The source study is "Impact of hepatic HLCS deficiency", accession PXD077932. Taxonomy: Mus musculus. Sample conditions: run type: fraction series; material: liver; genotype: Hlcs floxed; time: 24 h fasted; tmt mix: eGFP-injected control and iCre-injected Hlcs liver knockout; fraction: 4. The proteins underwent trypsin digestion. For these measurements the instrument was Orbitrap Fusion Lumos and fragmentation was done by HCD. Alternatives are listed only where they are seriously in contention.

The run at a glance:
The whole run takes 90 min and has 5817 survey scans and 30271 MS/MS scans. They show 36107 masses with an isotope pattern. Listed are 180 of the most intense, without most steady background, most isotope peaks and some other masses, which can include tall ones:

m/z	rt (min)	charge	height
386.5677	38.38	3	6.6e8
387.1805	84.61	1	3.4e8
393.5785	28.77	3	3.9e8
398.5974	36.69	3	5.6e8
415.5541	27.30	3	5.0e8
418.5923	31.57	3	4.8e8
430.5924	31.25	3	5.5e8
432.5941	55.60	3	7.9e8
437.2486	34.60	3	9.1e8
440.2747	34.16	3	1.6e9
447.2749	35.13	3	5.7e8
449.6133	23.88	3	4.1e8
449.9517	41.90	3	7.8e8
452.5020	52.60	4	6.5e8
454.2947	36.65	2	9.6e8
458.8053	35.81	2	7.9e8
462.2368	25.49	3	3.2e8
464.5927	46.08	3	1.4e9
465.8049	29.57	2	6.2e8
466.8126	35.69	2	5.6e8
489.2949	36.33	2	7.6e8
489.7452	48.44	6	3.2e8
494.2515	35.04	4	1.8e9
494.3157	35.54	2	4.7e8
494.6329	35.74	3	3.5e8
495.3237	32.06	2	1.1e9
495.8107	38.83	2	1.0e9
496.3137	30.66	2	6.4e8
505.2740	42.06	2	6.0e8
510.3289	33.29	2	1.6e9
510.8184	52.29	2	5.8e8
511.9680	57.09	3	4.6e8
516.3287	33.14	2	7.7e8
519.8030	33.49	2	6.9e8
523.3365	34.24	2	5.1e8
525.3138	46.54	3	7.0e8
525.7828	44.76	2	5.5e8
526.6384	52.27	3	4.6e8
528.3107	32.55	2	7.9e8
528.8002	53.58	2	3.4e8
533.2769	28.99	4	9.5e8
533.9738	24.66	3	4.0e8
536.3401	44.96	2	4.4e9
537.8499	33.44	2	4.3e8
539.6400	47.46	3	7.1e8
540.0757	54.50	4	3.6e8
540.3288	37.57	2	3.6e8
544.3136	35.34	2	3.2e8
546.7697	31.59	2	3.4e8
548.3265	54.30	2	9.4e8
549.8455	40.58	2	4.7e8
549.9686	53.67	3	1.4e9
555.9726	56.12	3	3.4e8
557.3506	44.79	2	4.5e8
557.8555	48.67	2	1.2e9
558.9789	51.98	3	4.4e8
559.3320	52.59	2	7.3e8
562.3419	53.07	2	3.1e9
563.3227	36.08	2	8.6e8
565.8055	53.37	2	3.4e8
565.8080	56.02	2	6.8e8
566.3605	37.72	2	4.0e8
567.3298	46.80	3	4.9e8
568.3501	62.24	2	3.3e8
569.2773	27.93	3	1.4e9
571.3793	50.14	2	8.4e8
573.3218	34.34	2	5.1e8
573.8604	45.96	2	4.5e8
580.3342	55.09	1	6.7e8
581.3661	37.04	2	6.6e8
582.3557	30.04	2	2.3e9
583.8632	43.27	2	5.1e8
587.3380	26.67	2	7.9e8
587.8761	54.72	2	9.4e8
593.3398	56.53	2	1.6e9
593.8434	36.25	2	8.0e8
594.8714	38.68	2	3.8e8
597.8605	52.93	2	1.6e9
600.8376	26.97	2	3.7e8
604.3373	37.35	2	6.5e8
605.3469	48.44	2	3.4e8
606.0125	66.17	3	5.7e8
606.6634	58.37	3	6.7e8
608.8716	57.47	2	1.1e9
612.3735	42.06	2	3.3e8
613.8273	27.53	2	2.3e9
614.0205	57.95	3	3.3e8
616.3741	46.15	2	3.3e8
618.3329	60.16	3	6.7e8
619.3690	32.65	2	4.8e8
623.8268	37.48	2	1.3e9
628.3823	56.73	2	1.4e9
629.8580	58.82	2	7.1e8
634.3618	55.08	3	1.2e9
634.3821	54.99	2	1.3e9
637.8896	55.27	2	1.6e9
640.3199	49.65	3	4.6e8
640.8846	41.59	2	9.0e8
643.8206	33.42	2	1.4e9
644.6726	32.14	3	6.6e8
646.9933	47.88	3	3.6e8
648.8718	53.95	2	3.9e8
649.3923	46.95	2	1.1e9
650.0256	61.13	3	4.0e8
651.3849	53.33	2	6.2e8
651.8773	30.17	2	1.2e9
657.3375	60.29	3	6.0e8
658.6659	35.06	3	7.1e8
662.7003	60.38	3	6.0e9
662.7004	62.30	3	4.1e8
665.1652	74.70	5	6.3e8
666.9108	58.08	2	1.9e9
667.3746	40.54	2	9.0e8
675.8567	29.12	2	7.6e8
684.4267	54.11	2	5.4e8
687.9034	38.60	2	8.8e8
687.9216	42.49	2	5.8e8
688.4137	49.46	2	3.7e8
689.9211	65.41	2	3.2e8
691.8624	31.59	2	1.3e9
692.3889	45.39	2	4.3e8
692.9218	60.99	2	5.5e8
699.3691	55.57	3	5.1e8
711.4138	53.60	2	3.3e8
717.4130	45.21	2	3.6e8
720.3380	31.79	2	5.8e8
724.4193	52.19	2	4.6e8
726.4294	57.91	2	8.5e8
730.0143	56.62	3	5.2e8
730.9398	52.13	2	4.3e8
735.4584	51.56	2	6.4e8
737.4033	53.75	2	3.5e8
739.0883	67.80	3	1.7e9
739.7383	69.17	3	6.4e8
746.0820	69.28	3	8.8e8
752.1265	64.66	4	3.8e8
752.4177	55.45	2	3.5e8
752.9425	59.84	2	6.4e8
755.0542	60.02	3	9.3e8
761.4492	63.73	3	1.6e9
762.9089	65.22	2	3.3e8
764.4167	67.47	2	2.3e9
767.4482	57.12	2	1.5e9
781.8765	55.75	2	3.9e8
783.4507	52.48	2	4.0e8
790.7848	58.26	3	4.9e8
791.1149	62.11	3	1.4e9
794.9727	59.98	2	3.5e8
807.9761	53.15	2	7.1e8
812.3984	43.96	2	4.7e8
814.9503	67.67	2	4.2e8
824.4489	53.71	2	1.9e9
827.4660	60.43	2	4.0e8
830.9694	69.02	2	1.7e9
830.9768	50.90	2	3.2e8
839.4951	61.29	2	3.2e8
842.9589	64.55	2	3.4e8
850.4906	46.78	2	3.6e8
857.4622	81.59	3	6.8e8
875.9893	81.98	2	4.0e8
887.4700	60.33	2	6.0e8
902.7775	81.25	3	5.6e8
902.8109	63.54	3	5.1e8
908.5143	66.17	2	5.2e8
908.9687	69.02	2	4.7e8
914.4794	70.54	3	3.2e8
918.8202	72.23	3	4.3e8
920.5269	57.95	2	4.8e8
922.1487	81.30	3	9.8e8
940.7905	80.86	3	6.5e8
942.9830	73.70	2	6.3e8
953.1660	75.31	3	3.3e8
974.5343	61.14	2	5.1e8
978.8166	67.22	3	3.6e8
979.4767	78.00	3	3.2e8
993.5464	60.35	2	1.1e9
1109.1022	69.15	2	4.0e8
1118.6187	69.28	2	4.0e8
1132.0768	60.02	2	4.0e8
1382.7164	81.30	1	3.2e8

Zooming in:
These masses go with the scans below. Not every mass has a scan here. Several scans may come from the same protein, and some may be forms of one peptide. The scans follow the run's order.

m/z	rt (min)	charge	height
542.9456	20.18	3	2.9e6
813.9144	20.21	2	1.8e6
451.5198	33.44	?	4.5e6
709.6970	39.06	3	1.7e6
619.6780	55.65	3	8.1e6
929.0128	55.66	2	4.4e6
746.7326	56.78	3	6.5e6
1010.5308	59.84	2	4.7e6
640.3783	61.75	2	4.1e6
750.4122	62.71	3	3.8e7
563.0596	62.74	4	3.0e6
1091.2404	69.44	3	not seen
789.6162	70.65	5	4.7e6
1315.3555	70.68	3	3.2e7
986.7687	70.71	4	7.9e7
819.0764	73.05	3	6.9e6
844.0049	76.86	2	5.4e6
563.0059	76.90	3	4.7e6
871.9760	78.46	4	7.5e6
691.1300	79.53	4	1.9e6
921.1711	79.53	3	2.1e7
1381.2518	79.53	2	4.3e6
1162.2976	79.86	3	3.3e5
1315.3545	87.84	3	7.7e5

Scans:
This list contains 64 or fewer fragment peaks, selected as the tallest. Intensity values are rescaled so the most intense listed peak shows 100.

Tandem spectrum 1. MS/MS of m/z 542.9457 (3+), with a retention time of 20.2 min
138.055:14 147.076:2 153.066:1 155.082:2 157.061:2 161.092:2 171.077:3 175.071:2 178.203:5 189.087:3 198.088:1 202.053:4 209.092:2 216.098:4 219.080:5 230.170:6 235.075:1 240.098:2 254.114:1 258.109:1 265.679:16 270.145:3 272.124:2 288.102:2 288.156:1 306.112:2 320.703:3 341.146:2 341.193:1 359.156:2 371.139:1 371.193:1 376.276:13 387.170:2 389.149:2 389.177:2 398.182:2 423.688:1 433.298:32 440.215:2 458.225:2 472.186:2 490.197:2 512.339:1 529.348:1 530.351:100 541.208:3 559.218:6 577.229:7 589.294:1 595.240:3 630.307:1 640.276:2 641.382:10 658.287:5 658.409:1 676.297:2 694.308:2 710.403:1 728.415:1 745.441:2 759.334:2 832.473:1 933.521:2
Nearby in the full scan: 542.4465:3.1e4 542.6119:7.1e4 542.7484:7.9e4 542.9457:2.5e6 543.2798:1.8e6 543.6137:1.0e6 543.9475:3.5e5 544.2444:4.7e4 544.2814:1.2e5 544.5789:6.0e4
First choice: AM[Oxidation]STTSVTSSQPGK[TMT6plex]
Estimated probability: 99%
Not ruled out: n/a
Protein: Drebrin-like protein (Dbnl, Q62418)
Peak identities: {"147.08": "internal SS-CO", "155.08": "b2-CH4SO", "157.06": "internal SS-H2O", "161.09": "internal ST-CO", "171.08": "internal ST-H2O", "175.07": "internal SS", "189.09": "internal ST", "198.09": "internal SQ-H2O", "216.10": "internal SQ", "219.08": "b2", "230.17": "cleaved tag", "235.08": "internal M[Oxidation]S", "265.68": "y3++", "270.15": "internal TSV-H2O", "288.10": "b3-H2O", "288.16": "internal TSV", "306.11": "b3", "376.28": "y1", "389.15": "b4-H2O", "433.30": "y2", "490.20": "b5-H2O", "512.34": "y3-H2O", "530.35": "y3", "577.23": "b6-H2O", "595.24": "b6", "630.31": "b7-CH4SO", "641.38": "y4-NH3", "658.41": "y4", "676.30": "b7-H2O", "694.31": "b7", "728.42": "y5-NH3", "745.44": "y5", "832.47": "y6", "933.52": "y7"}

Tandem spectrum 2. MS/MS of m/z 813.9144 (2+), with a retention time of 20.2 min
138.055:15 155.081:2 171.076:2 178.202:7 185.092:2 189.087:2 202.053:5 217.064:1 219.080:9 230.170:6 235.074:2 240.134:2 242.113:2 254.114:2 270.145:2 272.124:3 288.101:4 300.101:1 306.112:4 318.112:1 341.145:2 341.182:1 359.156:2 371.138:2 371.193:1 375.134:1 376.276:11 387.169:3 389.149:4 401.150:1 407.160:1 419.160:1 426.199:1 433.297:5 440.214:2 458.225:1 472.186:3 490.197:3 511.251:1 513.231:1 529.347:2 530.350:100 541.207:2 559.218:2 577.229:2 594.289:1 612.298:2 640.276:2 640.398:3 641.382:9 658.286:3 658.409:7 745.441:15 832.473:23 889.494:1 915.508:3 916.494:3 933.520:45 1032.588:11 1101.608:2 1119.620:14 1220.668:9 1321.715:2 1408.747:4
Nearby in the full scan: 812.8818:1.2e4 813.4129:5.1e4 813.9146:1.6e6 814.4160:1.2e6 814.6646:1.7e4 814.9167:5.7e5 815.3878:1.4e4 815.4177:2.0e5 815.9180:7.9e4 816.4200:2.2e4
Same neutral mass as scan 1, at another charge and at about the same time. The peaks in common include scan 1's b3, y1, y2, y3, y4, y5, y6 and y7.
First choice: AM[Oxidation]STTSVTSSQPGK[TMT6plex]
Estimated probability: 99%
Not ruled out: n/a
Protein: Drebrin-like protein (Dbnl, Q62418)
Peak identities: {"155.08": "b2-CH4SO", "171.08": "internal ST-H2O", "189.09": "internal ST", "217.06": "internal M[Oxidation]S-H2O", "219.08": "b2", "230.17": "cleaved tag", "235.07": "internal M[Oxidation]S", "242.11": "b3-CH4SO", "288.10": "b3-H2O", "306.11": "b3", "376.28": "y1", "389.15": "b4-H2O", "407.16": "b4", "433.30": "y2", "490.20": "b5-H2O", "530.35": "y3", "577.23": "b6-H2O", "640.40": "y4-H2O", "641.38": "y4-NH3", "658.41": "y4", "745.44": "y5", "832.47": "y6", "915.51": "y7-H2O", "916.49": "y7-NH3", "933.52": "y7", "1032.59": "y8", "1101.61": "y9-H2O", "1119.62": "y9", "1220.67": "y10", "1321.72": "y11", "1408.75": "y12"}

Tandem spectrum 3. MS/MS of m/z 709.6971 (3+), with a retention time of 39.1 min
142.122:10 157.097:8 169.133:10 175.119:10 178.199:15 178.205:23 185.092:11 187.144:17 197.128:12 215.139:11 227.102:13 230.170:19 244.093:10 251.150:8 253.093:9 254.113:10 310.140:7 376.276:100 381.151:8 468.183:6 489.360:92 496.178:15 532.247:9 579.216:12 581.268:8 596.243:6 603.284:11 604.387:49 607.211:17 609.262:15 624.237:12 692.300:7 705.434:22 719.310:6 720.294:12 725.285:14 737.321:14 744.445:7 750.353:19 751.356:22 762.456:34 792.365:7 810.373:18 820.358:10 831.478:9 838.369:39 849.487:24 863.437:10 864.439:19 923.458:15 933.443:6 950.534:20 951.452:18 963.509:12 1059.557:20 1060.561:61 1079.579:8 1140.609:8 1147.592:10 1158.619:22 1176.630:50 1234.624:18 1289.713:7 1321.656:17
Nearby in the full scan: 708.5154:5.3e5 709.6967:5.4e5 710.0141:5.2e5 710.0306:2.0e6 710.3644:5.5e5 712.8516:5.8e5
First choice: LTQDQDHLPETSGTDIK[TMT6plex]
Estimated probability: 99%
Not ruled out: n/a
Protein: Myeloid cell nuclear differentiation antigen-like protein (Mndal, D0QMC3)
Peak identities: {"187.14": "a2", "197.13": "b2-H2O", "215.14": "b2", "227.10": "internal PE", "230.17": "cleaved tag", "244.09": "internal QD", "251.15": "internal HL", "253.09": "internal DH", "376.28": "y1", "381.15": "internal QDH", "489.36": "y2", "496.18": "internal DQDH", "604.39": "y3", "705.43": "y4", "744.45": "y5-H2O", "762.46": "y5", "810.37": "a7", "820.36": "b7-H2O", "831.48": "y6-H2O", "838.37": "b7", "849.49": "y6", "923.46": "a8", "933.44": "b8-H2O", "950.53": "y7", "951.45": "b8", "1079.58": "y8", "1158.62": "y9-H2O", "1176.63": "y9", "1289.71": "y10"}

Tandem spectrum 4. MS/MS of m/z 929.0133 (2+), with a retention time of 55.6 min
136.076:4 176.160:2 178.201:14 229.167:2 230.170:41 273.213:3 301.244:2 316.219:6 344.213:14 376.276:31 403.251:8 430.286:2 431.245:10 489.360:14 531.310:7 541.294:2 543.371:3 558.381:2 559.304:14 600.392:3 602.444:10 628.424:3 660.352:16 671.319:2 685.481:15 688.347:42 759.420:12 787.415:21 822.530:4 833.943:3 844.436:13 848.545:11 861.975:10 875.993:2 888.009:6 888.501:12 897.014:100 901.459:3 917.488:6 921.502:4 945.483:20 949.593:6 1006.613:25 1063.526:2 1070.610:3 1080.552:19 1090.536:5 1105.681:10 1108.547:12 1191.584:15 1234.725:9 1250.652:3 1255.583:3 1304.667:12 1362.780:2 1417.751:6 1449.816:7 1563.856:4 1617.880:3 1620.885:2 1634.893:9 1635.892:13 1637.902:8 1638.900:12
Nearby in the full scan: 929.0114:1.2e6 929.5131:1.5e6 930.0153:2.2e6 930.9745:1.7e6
First choice: [TMT6plex]-NSQEVGTYM[Oxidation]LLK[TMT6plex]
Estimated probability: 99%
Not ruled out: n/a
Protein: Alanine--glyoxylate aminotransferase 2, mitochondrial (Agxt2, Q3UEG6)
Peak identities: {"136.08": "imm. Y", "230.17": "cleaved tag", "316.22": "a1", "344.21": "b1", "376.28": "y1", "403.25": "a2", "431.25": "b2", "489.36": "y2", "531.31": "a3", "541.29": "b3-H2O", "559.30": "b3", "602.44": "y3", "660.35": "a4", "671.32": "b4-NH3", "685.48": "y4-CH4SO", "688.35": "b4", "759.42": "a5", "787.42": "b5", "844.44": "b6", "848.55": "y5-CH4SO", "897.01": "parent-CH4SO++", "917.49": "a7", "945.48": "b7", "949.59": "y6-CH4SO", "1006.61": "y7-CH4SO", "1070.61": "y7", "1080.55": "a8", "1090.54": "b8-H2O", "1105.68": "y8-CH4SO", "1108.55": "b8", "1191.58": "b9-CH4SO", "1234.73": "y9-CH4SO", "1255.58": "b9", "1304.67": "b10-CH4SO", "1362.78": "y10-CH4SO", "1417.75": "b11-CH4SO", "1449.82": "y11-CH4SO"}

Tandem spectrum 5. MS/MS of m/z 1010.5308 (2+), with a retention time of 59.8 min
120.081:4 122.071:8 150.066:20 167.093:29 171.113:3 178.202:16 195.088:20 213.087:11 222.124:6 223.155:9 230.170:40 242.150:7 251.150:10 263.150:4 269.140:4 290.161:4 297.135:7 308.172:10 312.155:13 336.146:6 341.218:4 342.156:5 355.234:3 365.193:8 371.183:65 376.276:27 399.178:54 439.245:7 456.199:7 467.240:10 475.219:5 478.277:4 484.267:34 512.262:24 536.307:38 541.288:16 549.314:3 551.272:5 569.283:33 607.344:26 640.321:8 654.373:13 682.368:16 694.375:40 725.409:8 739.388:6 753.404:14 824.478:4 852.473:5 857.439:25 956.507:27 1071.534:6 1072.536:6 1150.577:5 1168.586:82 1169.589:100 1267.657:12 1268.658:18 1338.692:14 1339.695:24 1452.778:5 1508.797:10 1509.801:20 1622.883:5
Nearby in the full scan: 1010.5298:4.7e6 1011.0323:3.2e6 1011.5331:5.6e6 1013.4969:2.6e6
First choice: GFGHIGIAVPDVYSAC[Carbamidomethyl]K[TMT6plex]
Estimated probability: 99%
Not ruled out: n/a
Protein: Lactoylglutathione lyase (Glo1, Q9CPU0)
Peak identities: {"120.08": "imm. F", "167.09": "internal GH-CO", "171.11": "internal IG", "195.09": "internal GH", "213.09": "internal PD", "223.16": "internal HI-CO", "230.17": "cleaved tag", "242.15": "internal GIA", "251.15": "internal HI", "308.17": "internal GHI", "312.16": "internal VPD", "341.22": "internal GIAV", "342.16": "internal FGH", "355.23": "internal IGIA", "365.19": "internal GHIG", "371.18": "a4", "376.28": "y1", "399.18": "b4", "475.22": "internal PDVY", "484.27": "a5", "512.26": "b5", "536.31": "y2", "541.29": "a6", "551.27": "b6-H2O", "569.28": "b6", "607.34": "y3", "654.37": "a7", "682.37": "b7", "694.38": "y4", "725.41": "a8", "753.40": "b8", "824.48": "a9", "852.47": "b9", "857.44": "y5", "956.51": "y6", "1071.53": "y7", "1072.54": "y7 iso1", "1150.58": "y8-H2O", "1168.59": "y8", "1169.59": "y8 iso1", "1267.66": "y9", "1268.66": "y9 iso1", "1338.69": "y10", "1508.80": "y12"}

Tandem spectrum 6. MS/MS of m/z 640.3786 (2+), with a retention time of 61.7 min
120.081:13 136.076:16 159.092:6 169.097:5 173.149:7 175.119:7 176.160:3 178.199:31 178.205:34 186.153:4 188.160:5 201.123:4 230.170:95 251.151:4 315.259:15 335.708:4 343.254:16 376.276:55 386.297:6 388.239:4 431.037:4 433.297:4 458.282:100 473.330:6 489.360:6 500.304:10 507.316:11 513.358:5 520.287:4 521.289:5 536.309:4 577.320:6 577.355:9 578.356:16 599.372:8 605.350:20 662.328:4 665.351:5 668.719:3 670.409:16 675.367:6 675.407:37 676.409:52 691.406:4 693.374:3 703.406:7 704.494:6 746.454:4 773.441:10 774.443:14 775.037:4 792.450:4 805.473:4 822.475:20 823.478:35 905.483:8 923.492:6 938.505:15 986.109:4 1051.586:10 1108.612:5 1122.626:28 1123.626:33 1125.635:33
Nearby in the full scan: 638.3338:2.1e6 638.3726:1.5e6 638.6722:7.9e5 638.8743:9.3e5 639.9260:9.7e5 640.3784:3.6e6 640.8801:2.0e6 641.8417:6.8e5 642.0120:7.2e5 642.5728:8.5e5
First choice: [TMT6plex]-LDFPAMK[TMT6plex]
Estimated probability: 99%
Not ruled out: n/a
Protein: Lactoylglutathione lyase (Glo1, Q9CPU0)
Peak identities: {"120.08": "imm. F", "230.17": "cleaved tag", "315.26": "a1", "343.25": "b1", "376.28": "y1", "458.28": "b2", "507.32": "y2", "577.36": "a3", "578.36": "y3", "605.35": "b3", "675.41": "y4", "773.44": "b5", "822.48": "y5"}

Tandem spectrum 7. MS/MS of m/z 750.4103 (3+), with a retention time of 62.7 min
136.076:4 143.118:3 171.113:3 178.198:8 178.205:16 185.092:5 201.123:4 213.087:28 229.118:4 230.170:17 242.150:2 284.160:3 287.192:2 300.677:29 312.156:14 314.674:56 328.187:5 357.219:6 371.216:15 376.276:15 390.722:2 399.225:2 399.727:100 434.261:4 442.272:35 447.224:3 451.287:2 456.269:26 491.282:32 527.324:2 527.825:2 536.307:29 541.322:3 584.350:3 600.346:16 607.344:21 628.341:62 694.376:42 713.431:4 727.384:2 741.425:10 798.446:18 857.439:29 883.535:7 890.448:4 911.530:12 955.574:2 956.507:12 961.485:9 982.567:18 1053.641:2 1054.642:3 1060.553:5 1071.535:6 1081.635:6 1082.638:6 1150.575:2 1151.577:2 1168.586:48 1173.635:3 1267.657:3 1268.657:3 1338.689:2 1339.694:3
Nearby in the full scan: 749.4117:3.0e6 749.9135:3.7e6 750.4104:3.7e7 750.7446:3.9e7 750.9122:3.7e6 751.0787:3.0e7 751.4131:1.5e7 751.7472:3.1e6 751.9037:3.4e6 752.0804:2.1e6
Compared with scan 5, this peptide measures about 229.16 Da heavier. The peaks in common include that scan's y3, y4, y5, y6, y7, y8, y9 and y10. Shifted by that mass: scan 5's b4 to 628.34, b5 to 741.43, b6 to 798.45, b7 to 911.53, b8 to 982.57.
First choice: [TMT6plex]-GFGHIGIAVPDVYSAC[Carbamidomethyl]K[TMT6plex]
Estimated probability: 99%
Not ruled out: n/a
Protein: Lactoylglutathione lyase (Glo1, Q9CPU0)
Peak identities: {"136.08": "imm. Y", "143.12": "internal IG-CO", "171.11": "internal IG", "185.09": "internal PD-CO", "213.09": "internal PD", "230.17": "cleaved tag", "242.15": "internal GIA", "287.19": "b1", "312.16": "internal VPD", "314.67": "b4++", "371.22": "b5++", "376.28": "y1", "390.72": "b6-H2O++", "399.73": "b6++", "434.26": "b2", "456.27": "b7++", "491.28": "b3", "536.31": "y2", "541.32": "b9++", "600.35": "a4", "607.34": "y3", "628.34": "b4", "694.38": "y4", "713.43": "a5", "741.43": "b5", "798.45": "b6", "857.44": "y5", "883.54": "a7", "911.53": "b7", "956.51": "y6", "982.57": "b8", "1053.64": "a9", "1054.64": "a9 iso1", "1071.54": "y7", "1081.64": "b9", "1082.64": "b9 iso1", "1150.58": "y8-H2O", "1151.58": "y8-H2O iso1", "1168.59": "y8", "1267.66": "y9", "1268.66": "y9 iso1", "1338.69": "y10", "1339.69": "y10 iso1"}

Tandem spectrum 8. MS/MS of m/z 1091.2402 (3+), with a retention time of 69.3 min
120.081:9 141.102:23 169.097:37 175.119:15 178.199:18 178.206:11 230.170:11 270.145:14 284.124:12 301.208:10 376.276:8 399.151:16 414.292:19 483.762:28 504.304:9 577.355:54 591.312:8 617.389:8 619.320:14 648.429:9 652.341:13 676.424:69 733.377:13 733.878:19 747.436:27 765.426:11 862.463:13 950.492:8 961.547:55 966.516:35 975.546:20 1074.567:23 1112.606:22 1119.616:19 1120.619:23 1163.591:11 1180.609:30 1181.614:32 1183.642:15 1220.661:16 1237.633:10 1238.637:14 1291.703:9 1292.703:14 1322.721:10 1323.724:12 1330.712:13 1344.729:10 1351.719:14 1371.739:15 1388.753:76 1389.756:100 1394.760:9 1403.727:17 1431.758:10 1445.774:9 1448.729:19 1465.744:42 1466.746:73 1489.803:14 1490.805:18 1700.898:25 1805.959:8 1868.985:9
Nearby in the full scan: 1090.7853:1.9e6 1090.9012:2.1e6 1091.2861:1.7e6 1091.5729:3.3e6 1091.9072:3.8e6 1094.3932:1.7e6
First choice: [TMT6plex]-AIYVPADDLTDPAPATTFAHLDATTVLSR
Estimated probability: 99%
Not ruled out: n/a
Protein: ATP synthase F(1) complex catalytic subunit beta, mitochondrial (Atp5f1b, P56480)
Peak identities: {"120.08": "imm. F", "175.12": "y1", "230.17": "cleaved tag", "270.15": "internal PAT", "284.12": "internal PAD", "301.21": "b1", "399.15": "internal PADD", "414.29": "b2", "577.36": "b3", "648.43": "a4", "676.42": "b4", "747.44": "y7", "862.46": "y8", "975.55": "y9", "1074.57": "b8", "1112.61": "y10", "1183.64": "y11", "1330.71": "y12", "1403.73": "b11", "1431.76": "y13", "1700.90": "y16", "1868.99": "y18"}

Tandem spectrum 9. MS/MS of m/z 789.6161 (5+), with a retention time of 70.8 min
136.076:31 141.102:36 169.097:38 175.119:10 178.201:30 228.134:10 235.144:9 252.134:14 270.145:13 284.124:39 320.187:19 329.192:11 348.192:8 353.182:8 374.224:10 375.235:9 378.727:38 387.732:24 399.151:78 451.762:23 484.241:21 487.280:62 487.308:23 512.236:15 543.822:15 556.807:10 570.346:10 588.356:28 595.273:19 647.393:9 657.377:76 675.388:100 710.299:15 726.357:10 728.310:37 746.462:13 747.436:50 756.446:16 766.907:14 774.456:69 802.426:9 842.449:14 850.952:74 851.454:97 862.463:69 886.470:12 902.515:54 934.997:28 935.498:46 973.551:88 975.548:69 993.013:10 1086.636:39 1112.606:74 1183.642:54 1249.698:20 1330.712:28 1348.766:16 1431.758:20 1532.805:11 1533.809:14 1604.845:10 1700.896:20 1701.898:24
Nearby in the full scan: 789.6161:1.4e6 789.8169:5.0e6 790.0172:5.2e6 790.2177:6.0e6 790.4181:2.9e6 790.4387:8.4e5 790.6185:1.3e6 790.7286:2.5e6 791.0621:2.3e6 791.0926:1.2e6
Compared with scan 8, this peptide measures about 672.35 Da heavier. Shared peaks include that scan's y7, y8, y9, y10, y11, y12, y13 and y16. Shifted by that mass: scan 8's b1 to 973.55 (b8 here), b2 to 1086.64 (b9 here), b3 to 1249.70 (b10 here), b4 to 1348.77 (b11 here).
First choice: [TMT6plex]-GSITSVQAIYVPADDLTDPAPATTFAHLDATTVLSR
Estimated probability: 99%
Not ruled out: n/a
Protein: ATP synthase F(1) complex catalytic subunit beta, mitochondrial (Atp5f1b, P56480)
Peak identities: {"136.08": "imm. Y", "141.10": "internal PA-CO", "169.10": "internal PA", "175.12": "y1", "228.13": "internal VQ", "252.13": "internal PAT-H2O", "270.15": "internal PAT", "284.12": "internal PAD", "348.19": "internal AIY", "374.22": "b2", "375.24": "y3", "399.15": "internal PADD", "487.31": "b3", "512.24": "internal PADDL", "556.81": "y10++", "570.35": "b4-H2O", "588.36": "b4", "647.39": "a5", "657.38": "b5-H2O", "675.39": "b5", "746.46": "a6", "747.44": "y7", "756.45": "b6-H2O", "766.91": "y14++", "774.46": "b6", "802.43": "y15++", "850.95": "y16++", "851.45": "y16++ iso1", "862.46": "y8", "886.47": "y17++", "902.52": "b7", "935.00": "y18++", "935.50": "y18++ iso1", "973.55": "b8", "975.55": "y9", "1086.64": "b9", "1112.61": "y10", "1183.64": "y11", "1249.70": "b10", "1330.71": "y12", "1348.77": "b11", "1431.76": "y13", "1532.81": "y14", "1533.81": "y14 iso1", "1700.90": "y16", "1701.90": "y16 iso1"}

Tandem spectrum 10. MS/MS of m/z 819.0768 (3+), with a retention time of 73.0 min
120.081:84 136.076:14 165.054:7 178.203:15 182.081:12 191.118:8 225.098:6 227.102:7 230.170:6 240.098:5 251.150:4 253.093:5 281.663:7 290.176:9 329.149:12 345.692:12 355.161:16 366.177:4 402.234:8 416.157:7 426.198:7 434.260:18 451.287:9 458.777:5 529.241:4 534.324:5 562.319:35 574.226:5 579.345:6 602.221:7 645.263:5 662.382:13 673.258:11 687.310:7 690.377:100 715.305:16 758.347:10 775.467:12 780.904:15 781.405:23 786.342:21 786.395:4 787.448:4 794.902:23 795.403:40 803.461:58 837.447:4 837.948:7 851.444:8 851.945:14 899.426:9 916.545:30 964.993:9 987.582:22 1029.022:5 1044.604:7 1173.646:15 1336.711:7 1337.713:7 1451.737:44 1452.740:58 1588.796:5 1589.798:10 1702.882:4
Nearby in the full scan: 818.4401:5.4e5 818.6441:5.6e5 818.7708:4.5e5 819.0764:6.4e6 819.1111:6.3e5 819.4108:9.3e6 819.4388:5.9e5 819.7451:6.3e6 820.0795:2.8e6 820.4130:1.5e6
First choice: [TMT6plex]-GFQQILAGEYDHLPEQAFY
Estimated probability: 99%
Not ruled out: n/a
Protein: ATP synthase F(1) complex catalytic subunit beta, mitochondrial (Atp5f1b, P56480)
Peak identities: {"120.08": "imm. F", "136.08": "imm. Y", "182.08": "y1", "225.10": "internal DH-CO", "227.10": "internal PE", "230.17": "cleaved tag", "251.15": "internal HL", "253.09": "internal DH", "329.15": "y2", "355.16": "internal PEQ", "366.18": "internal DHL", "416.16": "internal YDH", "426.20": "internal PEQA", "434.26": "b2", "529.24": "internal YDHL", "534.32": "a3", "562.32": "b3", "662.38": "a4", "690.38": "b4", "775.47": "a5", "786.40": "b12-NH3++", "794.90": "b12++", "795.40": "b12++ iso1", "803.46": "b5", "851.44": "b13++", "851.95": "b13++ iso1", "916.55": "b6", "987.58": "b7", "1044.60": "b8", "1173.65": "b9", "1336.71": "b10", "1337.71": "b10 iso1", "1451.74": "b11", "1452.74": "b11 iso1", "1588.80": "b12"}

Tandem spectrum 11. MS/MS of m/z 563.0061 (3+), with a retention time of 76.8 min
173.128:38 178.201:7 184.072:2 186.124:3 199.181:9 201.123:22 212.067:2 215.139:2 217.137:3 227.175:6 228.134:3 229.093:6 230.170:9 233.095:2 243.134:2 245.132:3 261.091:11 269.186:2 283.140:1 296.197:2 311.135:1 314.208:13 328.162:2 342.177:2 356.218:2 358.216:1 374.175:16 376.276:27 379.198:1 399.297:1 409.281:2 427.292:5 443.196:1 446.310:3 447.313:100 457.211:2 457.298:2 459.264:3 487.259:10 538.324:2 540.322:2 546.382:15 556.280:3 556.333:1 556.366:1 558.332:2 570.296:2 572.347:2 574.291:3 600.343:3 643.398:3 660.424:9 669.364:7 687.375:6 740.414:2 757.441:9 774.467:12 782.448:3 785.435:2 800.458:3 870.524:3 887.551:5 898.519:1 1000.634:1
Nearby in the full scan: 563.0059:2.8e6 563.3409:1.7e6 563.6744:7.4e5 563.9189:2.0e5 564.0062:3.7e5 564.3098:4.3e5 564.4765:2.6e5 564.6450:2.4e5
First choice: TVLIMELINNVAK[TMT6plex]
Estimated probability: 99%
Not ruled out: n/a
Protein: ATP synthase F(1) complex catalytic subunit beta, mitochondrial (Atp5f1b, P56480)
Peak identities: {"173.13": "a2", "199.18": "internal LI-CO", "201.12": "b2", "215.14": "internal EL-CO", "217.14": "internal IM-CO", "227.18": "internal LI", "228.13": "internal IN", "229.09": "internal NN", "230.17": "cleaved tag", "233.10": "internal ME-CO", "243.13": "internal EL", "245.13": "internal IM", "261.09": "internal ME", "296.20": "b3-H2O", "314.21": "b3", "328.16": "internal NNV", "342.18": "internal INN", "356.22": "internal ELI", "358.22": "internal LIM", "374.18": "internal IME", "376.28": "y1", "399.30": "a4", "409.28": "b4-H2O", "427.29": "b4", "447.31": "y2", "487.26": "internal LIME", "540.32": "b5-H2O", "546.38": "y3", "556.33": "y8-H2O++", "558.33": "b5", "643.40": "y4-NH3", "660.42": "y4", "669.36": "b6-H2O", "687.38": "b6", "757.44": "y5-NH3", "774.47": "y5", "782.45": "b7-H2O", "800.46": "b7", "870.52": "y6-NH3", "887.55": "y6", "1000.63": "y7"}

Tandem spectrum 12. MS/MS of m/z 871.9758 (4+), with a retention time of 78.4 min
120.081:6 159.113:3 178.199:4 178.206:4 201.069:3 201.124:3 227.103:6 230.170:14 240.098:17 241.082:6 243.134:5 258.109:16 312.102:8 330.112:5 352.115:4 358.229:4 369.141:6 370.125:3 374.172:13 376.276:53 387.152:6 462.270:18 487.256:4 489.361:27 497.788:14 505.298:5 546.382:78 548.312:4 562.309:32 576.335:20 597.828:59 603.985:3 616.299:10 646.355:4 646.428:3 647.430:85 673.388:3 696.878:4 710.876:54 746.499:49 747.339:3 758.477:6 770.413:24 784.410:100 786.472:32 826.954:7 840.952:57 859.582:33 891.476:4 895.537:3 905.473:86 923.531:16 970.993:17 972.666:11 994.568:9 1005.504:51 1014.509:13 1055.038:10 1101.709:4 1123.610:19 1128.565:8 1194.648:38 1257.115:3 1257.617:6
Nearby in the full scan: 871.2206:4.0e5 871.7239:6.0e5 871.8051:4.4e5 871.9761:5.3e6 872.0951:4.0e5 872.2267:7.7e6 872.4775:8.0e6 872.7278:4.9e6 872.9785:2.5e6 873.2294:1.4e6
First choice: [TMT6plex]-QFAPIHAEAPEFIEMSVEQEILVTGIK[TMT6plex]
Estimated probability: 99%
Not ruled out: n/a
Protein: ATP synthase F(1) complex catalytic subunit beta, mitochondrial (Atp5f1b, P56480)
Peak identities: {"120.08": "imm. F", "201.12": "internal VT", "227.10": "internal PE", "230.17": "cleaved tag", "240.10": "internal EQ-H2O", "243.13": "internal IE", "258.11": "internal EQ", "358.23": "b1", "369.14": "internal EQE-H2O", "374.17": "internal PEF", "376.28": "y1", "387.15": "internal EQE", "462.27": "b6++", "487.26": "internal PEFI", "489.36": "y2", "497.79": "b7++", "505.30": "b2", "546.38": "y3", "562.31": "b8++", "576.34": "b3", "597.83": "b9++", "616.30": "internal PEFIE", "646.36": "b10++", "647.43": "y4", "673.39": "b4", "710.88": "b11++", "746.50": "y5", "747.34": "internal PEFIEM", "758.48": "a5", "784.41": "b12++", "786.47": "b5", "840.95": "b13++", "859.58": "y6", "895.54": "a6", "905.47": "b14++", "923.53": "b6", "970.99": "b15++", "972.67": "y7", "994.57": "b7", "1005.50": "b16-H2O++", "1014.51": "b16++", "1055.04": "b17-H2O++", "1101.71": "y8", "1123.61": "b8", "1128.57": "b18++", "1194.65": "b9", "1257.12": "b20++", "1257.62": "b20++ iso1"}

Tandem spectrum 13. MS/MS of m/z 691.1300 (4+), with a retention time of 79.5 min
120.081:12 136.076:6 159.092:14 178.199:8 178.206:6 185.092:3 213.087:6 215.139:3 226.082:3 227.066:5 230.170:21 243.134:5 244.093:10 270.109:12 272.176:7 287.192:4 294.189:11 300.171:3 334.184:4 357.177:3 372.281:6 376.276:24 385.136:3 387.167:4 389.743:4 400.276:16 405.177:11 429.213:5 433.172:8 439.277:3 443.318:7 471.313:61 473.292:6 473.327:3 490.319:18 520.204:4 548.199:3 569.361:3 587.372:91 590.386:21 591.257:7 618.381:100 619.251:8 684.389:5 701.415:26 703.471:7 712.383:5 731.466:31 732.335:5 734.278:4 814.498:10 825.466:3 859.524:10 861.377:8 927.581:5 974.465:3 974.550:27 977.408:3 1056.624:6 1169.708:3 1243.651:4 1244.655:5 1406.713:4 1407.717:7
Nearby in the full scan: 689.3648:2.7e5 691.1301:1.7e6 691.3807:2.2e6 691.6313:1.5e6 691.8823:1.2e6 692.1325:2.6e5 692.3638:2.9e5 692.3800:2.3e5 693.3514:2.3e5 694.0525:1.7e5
First choice: [TMT6plex]-GLAFIQDPDGYWIEILNPNK[TMT6plex]
Estimated probability: 99%
Not ruled out: n/a
Protein: Lactoylglutathione lyase (Glo1, Q9CPU0)
Peak identities: {"120.08": "imm. F", "136.08": "imm. Y", "159.09": "imm. W", "185.09": "internal DP-CO", "213.09": "internal DP", "215.14": "internal IE-CO", "230.17": "cleaved tag", "243.13": "internal IE", "244.09": "internal QD", "270.11": "internal PDG", "272.18": "internal WI-CO", "287.19": "b1", "294.19": "y3++", "300.17": "internal WI", "357.18": "internal IQD", "372.28": "a2", "376.28": "y1", "385.14": "internal DPDG", "400.28": "b2", "429.21": "internal WIE", "433.17": "internal PDGY", "443.32": "a3", "471.31": "b3", "473.29": "y2-NH3", "490.32": "y2", "569.36": "y3-H2O", "587.37": "y3", "590.39": "a4", "618.38": "b4", "619.25": "internal PDGYW", "684.39": "y4-NH3", "701.42": "y4", "703.47": "a5", "731.47": "b5", "732.34": "internal PDGYWI", "814.50": "y5", "859.52": "b6", "927.58": "y6", "974.55": "b7", "1056.62": "y7", "1169.71": "y8", "1243.65": "b10", "1244.66": "b10 iso1", "1406.71": "b11", "1407.72": "b11 iso1"}

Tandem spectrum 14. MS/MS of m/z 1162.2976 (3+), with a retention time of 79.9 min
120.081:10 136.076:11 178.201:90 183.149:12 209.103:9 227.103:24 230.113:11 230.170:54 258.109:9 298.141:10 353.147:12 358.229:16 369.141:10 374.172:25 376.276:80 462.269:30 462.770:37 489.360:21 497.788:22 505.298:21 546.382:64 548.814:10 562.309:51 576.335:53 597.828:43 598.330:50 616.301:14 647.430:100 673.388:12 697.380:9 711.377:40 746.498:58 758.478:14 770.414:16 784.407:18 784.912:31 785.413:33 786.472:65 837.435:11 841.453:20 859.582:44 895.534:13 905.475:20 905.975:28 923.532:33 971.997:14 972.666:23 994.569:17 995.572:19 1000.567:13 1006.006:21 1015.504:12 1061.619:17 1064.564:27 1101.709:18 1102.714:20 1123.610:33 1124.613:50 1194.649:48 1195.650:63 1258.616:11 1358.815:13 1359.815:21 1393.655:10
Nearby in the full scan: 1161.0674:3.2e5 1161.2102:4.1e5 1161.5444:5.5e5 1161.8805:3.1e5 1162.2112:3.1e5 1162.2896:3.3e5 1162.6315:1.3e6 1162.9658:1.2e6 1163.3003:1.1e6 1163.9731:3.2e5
Same neutral mass as scan 12, at another charge. Shared peaks include scan 12's y1, y2, y3, y4, y5, y6, y7 and y8.
First choice: [TMT6plex]-QFAPIHAEAPEFIEMSVEQEILVTGIK[TMT6plex]
Estimated probability: 99%
Not ruled out: n/a
Protein: ATP synthase F(1) complex catalytic subunit beta, mitochondrial (Atp5f1b, P56480)
Peak identities: {"120.08": "imm. F", "209.10": "internal HA", "227.10": "internal PE", "230.11": "internal EQ-CO", "230.17": "cleaved tag", "258.11": "internal EQ", "298.14": "internal EAP", "358.23": "b1", "374.17": "internal PEF", "376.28": "y1", "462.27": "b6++", "489.36": "y2", "497.79": "b7++", "505.30": "b2", "546.38": "y3", "562.31": "b8++", "576.34": "b3", "597.83": "b9++", "598.33": "b9++ iso1", "616.30": "internal PEFIE", "647.43": "y4", "673.39": "b4", "746.50": "y5", "758.48": "a5", "784.41": "b12++", "784.91": "b12++ iso1", "785.41": "b12++ iso2", "786.47": "b5", "859.58": "y6", "895.53": "a6", "905.48": "b14++", "905.98": "b14++ iso1", "923.53": "b6", "972.67": "y7", "994.57": "b7", "995.57": "b7 iso1", "1101.71": "y8", "1102.71": "y8 iso1", "1123.61": "b8", "1194.65": "b9", "1195.65": "b9 iso1", "1358.82": "y10", "1359.82": "y10 iso1"}

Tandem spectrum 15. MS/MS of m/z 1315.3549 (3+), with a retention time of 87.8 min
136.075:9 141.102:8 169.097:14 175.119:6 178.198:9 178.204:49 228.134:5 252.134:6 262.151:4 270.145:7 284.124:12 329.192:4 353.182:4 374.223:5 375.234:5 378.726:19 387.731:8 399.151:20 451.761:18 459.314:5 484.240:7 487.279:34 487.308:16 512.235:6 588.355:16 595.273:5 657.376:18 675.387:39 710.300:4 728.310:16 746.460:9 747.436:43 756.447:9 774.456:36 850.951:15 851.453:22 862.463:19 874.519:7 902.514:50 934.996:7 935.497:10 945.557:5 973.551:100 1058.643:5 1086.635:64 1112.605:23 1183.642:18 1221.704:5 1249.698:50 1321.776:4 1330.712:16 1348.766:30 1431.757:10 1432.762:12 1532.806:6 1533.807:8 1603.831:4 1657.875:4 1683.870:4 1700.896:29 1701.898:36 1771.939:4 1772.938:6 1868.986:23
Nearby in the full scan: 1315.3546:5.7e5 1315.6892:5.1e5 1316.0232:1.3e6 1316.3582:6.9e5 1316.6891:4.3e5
The same neutral mass as scan 9, at another charge, but 17 min later. The peaks in common include that scan's y10, y11, y12, y13, y14, y16, y16++ and y18++.
First choice: [TMT6plex]-GSITSVQAIYVPADDLTDPAPATTFAHLDATTVLSR
Estimated probability: 99%
Not ruled out: n/a
Protein: ATP synthase F(1) complex catalytic subunit beta, mitochondrial (Atp5f1b, P56480)
Peak identities: {"136.08": "imm. Y", "141.10": "internal PA-CO", "169.10": "internal PA", "175.12": "y1", "228.13": "internal VQ", "252.13": "internal PAT-H2O", "262.15": "y2", "270.15": "internal PAT", "284.12": "internal PAD", "374.22": "b2", "375.23": "y3", "399.15": "internal PADD", "459.31": "a3", "487.31": "b3", "512.24": "internal PADDL", "588.36": "b4", "657.38": "b5-H2O", "675.39": "b5", "746.46": "a6", "747.44": "y7", "756.45": "b6-H2O", "774.46": "b6", "850.95": "y16++", "851.45": "y16++ iso1", "862.46": "y8", "874.52": "a7", "902.51": "b7", "935.00": "y18++", "935.50": "y18++ iso1", "945.56": "a8", "973.55": "b8", "1058.64": "a9", "1086.64": "b9", "1112.61": "y10", "1183.64": "y11", "1221.70": "a10", "1249.70": "b10", "1330.71": "y12", "1348.77": "b11", "1431.76": "y13", "1432.76": "y13 iso1", "1532.81": "y14", "1533.81": "y14 iso1", "1603.83": "y15", "1683.87": "y16-NH3", "1700.90": "y16", "1701.90": "y16 iso1", "1771.94": "y17", "1772.94": "y17 iso1", "1868.99": "y18"}

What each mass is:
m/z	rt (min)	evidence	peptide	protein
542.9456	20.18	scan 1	AM[Oxidation]STTSVTSSQPGK[TMT6plex]	Dbnl
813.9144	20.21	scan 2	AM[Oxidation]STTSVTSSQPGK[TMT6plex]	Dbnl
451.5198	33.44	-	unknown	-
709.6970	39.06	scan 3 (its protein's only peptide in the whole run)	LTQDQDHLPETSGTDIK[TMT6plex]	Mndal (rests on one peptide)
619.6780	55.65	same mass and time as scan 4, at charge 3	[TMT6plex]-NSQEVGTYM[Oxidation]LLK[TMT6plex]	Agxt2
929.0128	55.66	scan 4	[TMT6plex]-NSQEVGTYM[Oxidation]LLK[TMT6plex]	Agxt2
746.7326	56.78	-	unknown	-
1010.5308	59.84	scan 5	GFGHIGIAVPDVYSAC[Carbamidomethyl]K[TMT6plex]	Glo1
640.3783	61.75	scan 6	[TMT6plex]-LDFPAMK[TMT6plex]	Glo1
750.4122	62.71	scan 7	[TMT6plex]-GFGHIGIAVPDVYSAC[Carbamidomethyl]K[TMT6plex]	Glo1
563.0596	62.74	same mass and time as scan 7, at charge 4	[TMT6plex]-GFGHIGIAVPDVYSAC[Carbamidomethyl]K[TMT6plex]	Glo1
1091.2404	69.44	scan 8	[TMT6plex]-AIYVPADDLTDPAPATTFAHLDATTVLSR	Atp5f1b
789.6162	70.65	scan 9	[TMT6plex]-GSITSVQAIYVPADDLTDPAPATTFAHLDATTVLSR	Atp5f1b
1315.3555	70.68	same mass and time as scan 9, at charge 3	[TMT6plex]-GSITSVQAIYVPADDLTDPAPATTFAHLDATTVLSR	Atp5f1b
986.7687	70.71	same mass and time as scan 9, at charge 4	[TMT6plex]-GSITSVQAIYVPADDLTDPAPATTFAHLDATTVLSR	Atp5f1b
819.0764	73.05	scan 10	[TMT6plex]-GFQQILAGEYDHLPEQAFY	Atp5f1b
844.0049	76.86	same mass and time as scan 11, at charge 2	TVLIMELINNVAK[TMT6plex]	Atp5f1b
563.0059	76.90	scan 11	TVLIMELINNVAK[TMT6plex]	Atp5f1b
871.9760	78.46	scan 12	[TMT6plex]-QFAPIHAEAPEFIEMSVEQEILVTGIK[TMT6plex]	Atp5f1b
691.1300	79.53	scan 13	[TMT6plex]-GLAFIQDPDGYWIEILNPNK[TMT6plex]	Glo1
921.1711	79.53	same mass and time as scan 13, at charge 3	[TMT6plex]-GLAFIQDPDGYWIEILNPNK[TMT6plex]	Glo1
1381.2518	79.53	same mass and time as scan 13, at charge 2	[TMT6plex]-GLAFIQDPDGYWIEILNPNK[TMT6plex]	Glo1
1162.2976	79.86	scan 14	[TMT6plex]-QFAPIHAEAPEFIEMSVEQEILVTGIK[TMT6plex]	Atp5f1b
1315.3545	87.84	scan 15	[TMT6plex]-GSITSVQAIYVPADDLTDPAPATTFAHLDATTVLSR	Atp5f1b

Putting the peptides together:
- Scans 5, 6, 7 and 13: 3 peptides of Lactoylglutathione lyase (Glo1, Q9CPU0). These scans cover residues 61-67, 124-140 and 160-179 of its 184 residues.
- Scans 8, 9, 10, 11, 12, 14 and 15: 5 peptides of ATP synthase F(1) complex catalytic subunit beta, mitochondrial (Atp5f1b, P56480). These scans cover residues 162-188, 213-225, 352-387 and 490-508 of its 529 residues.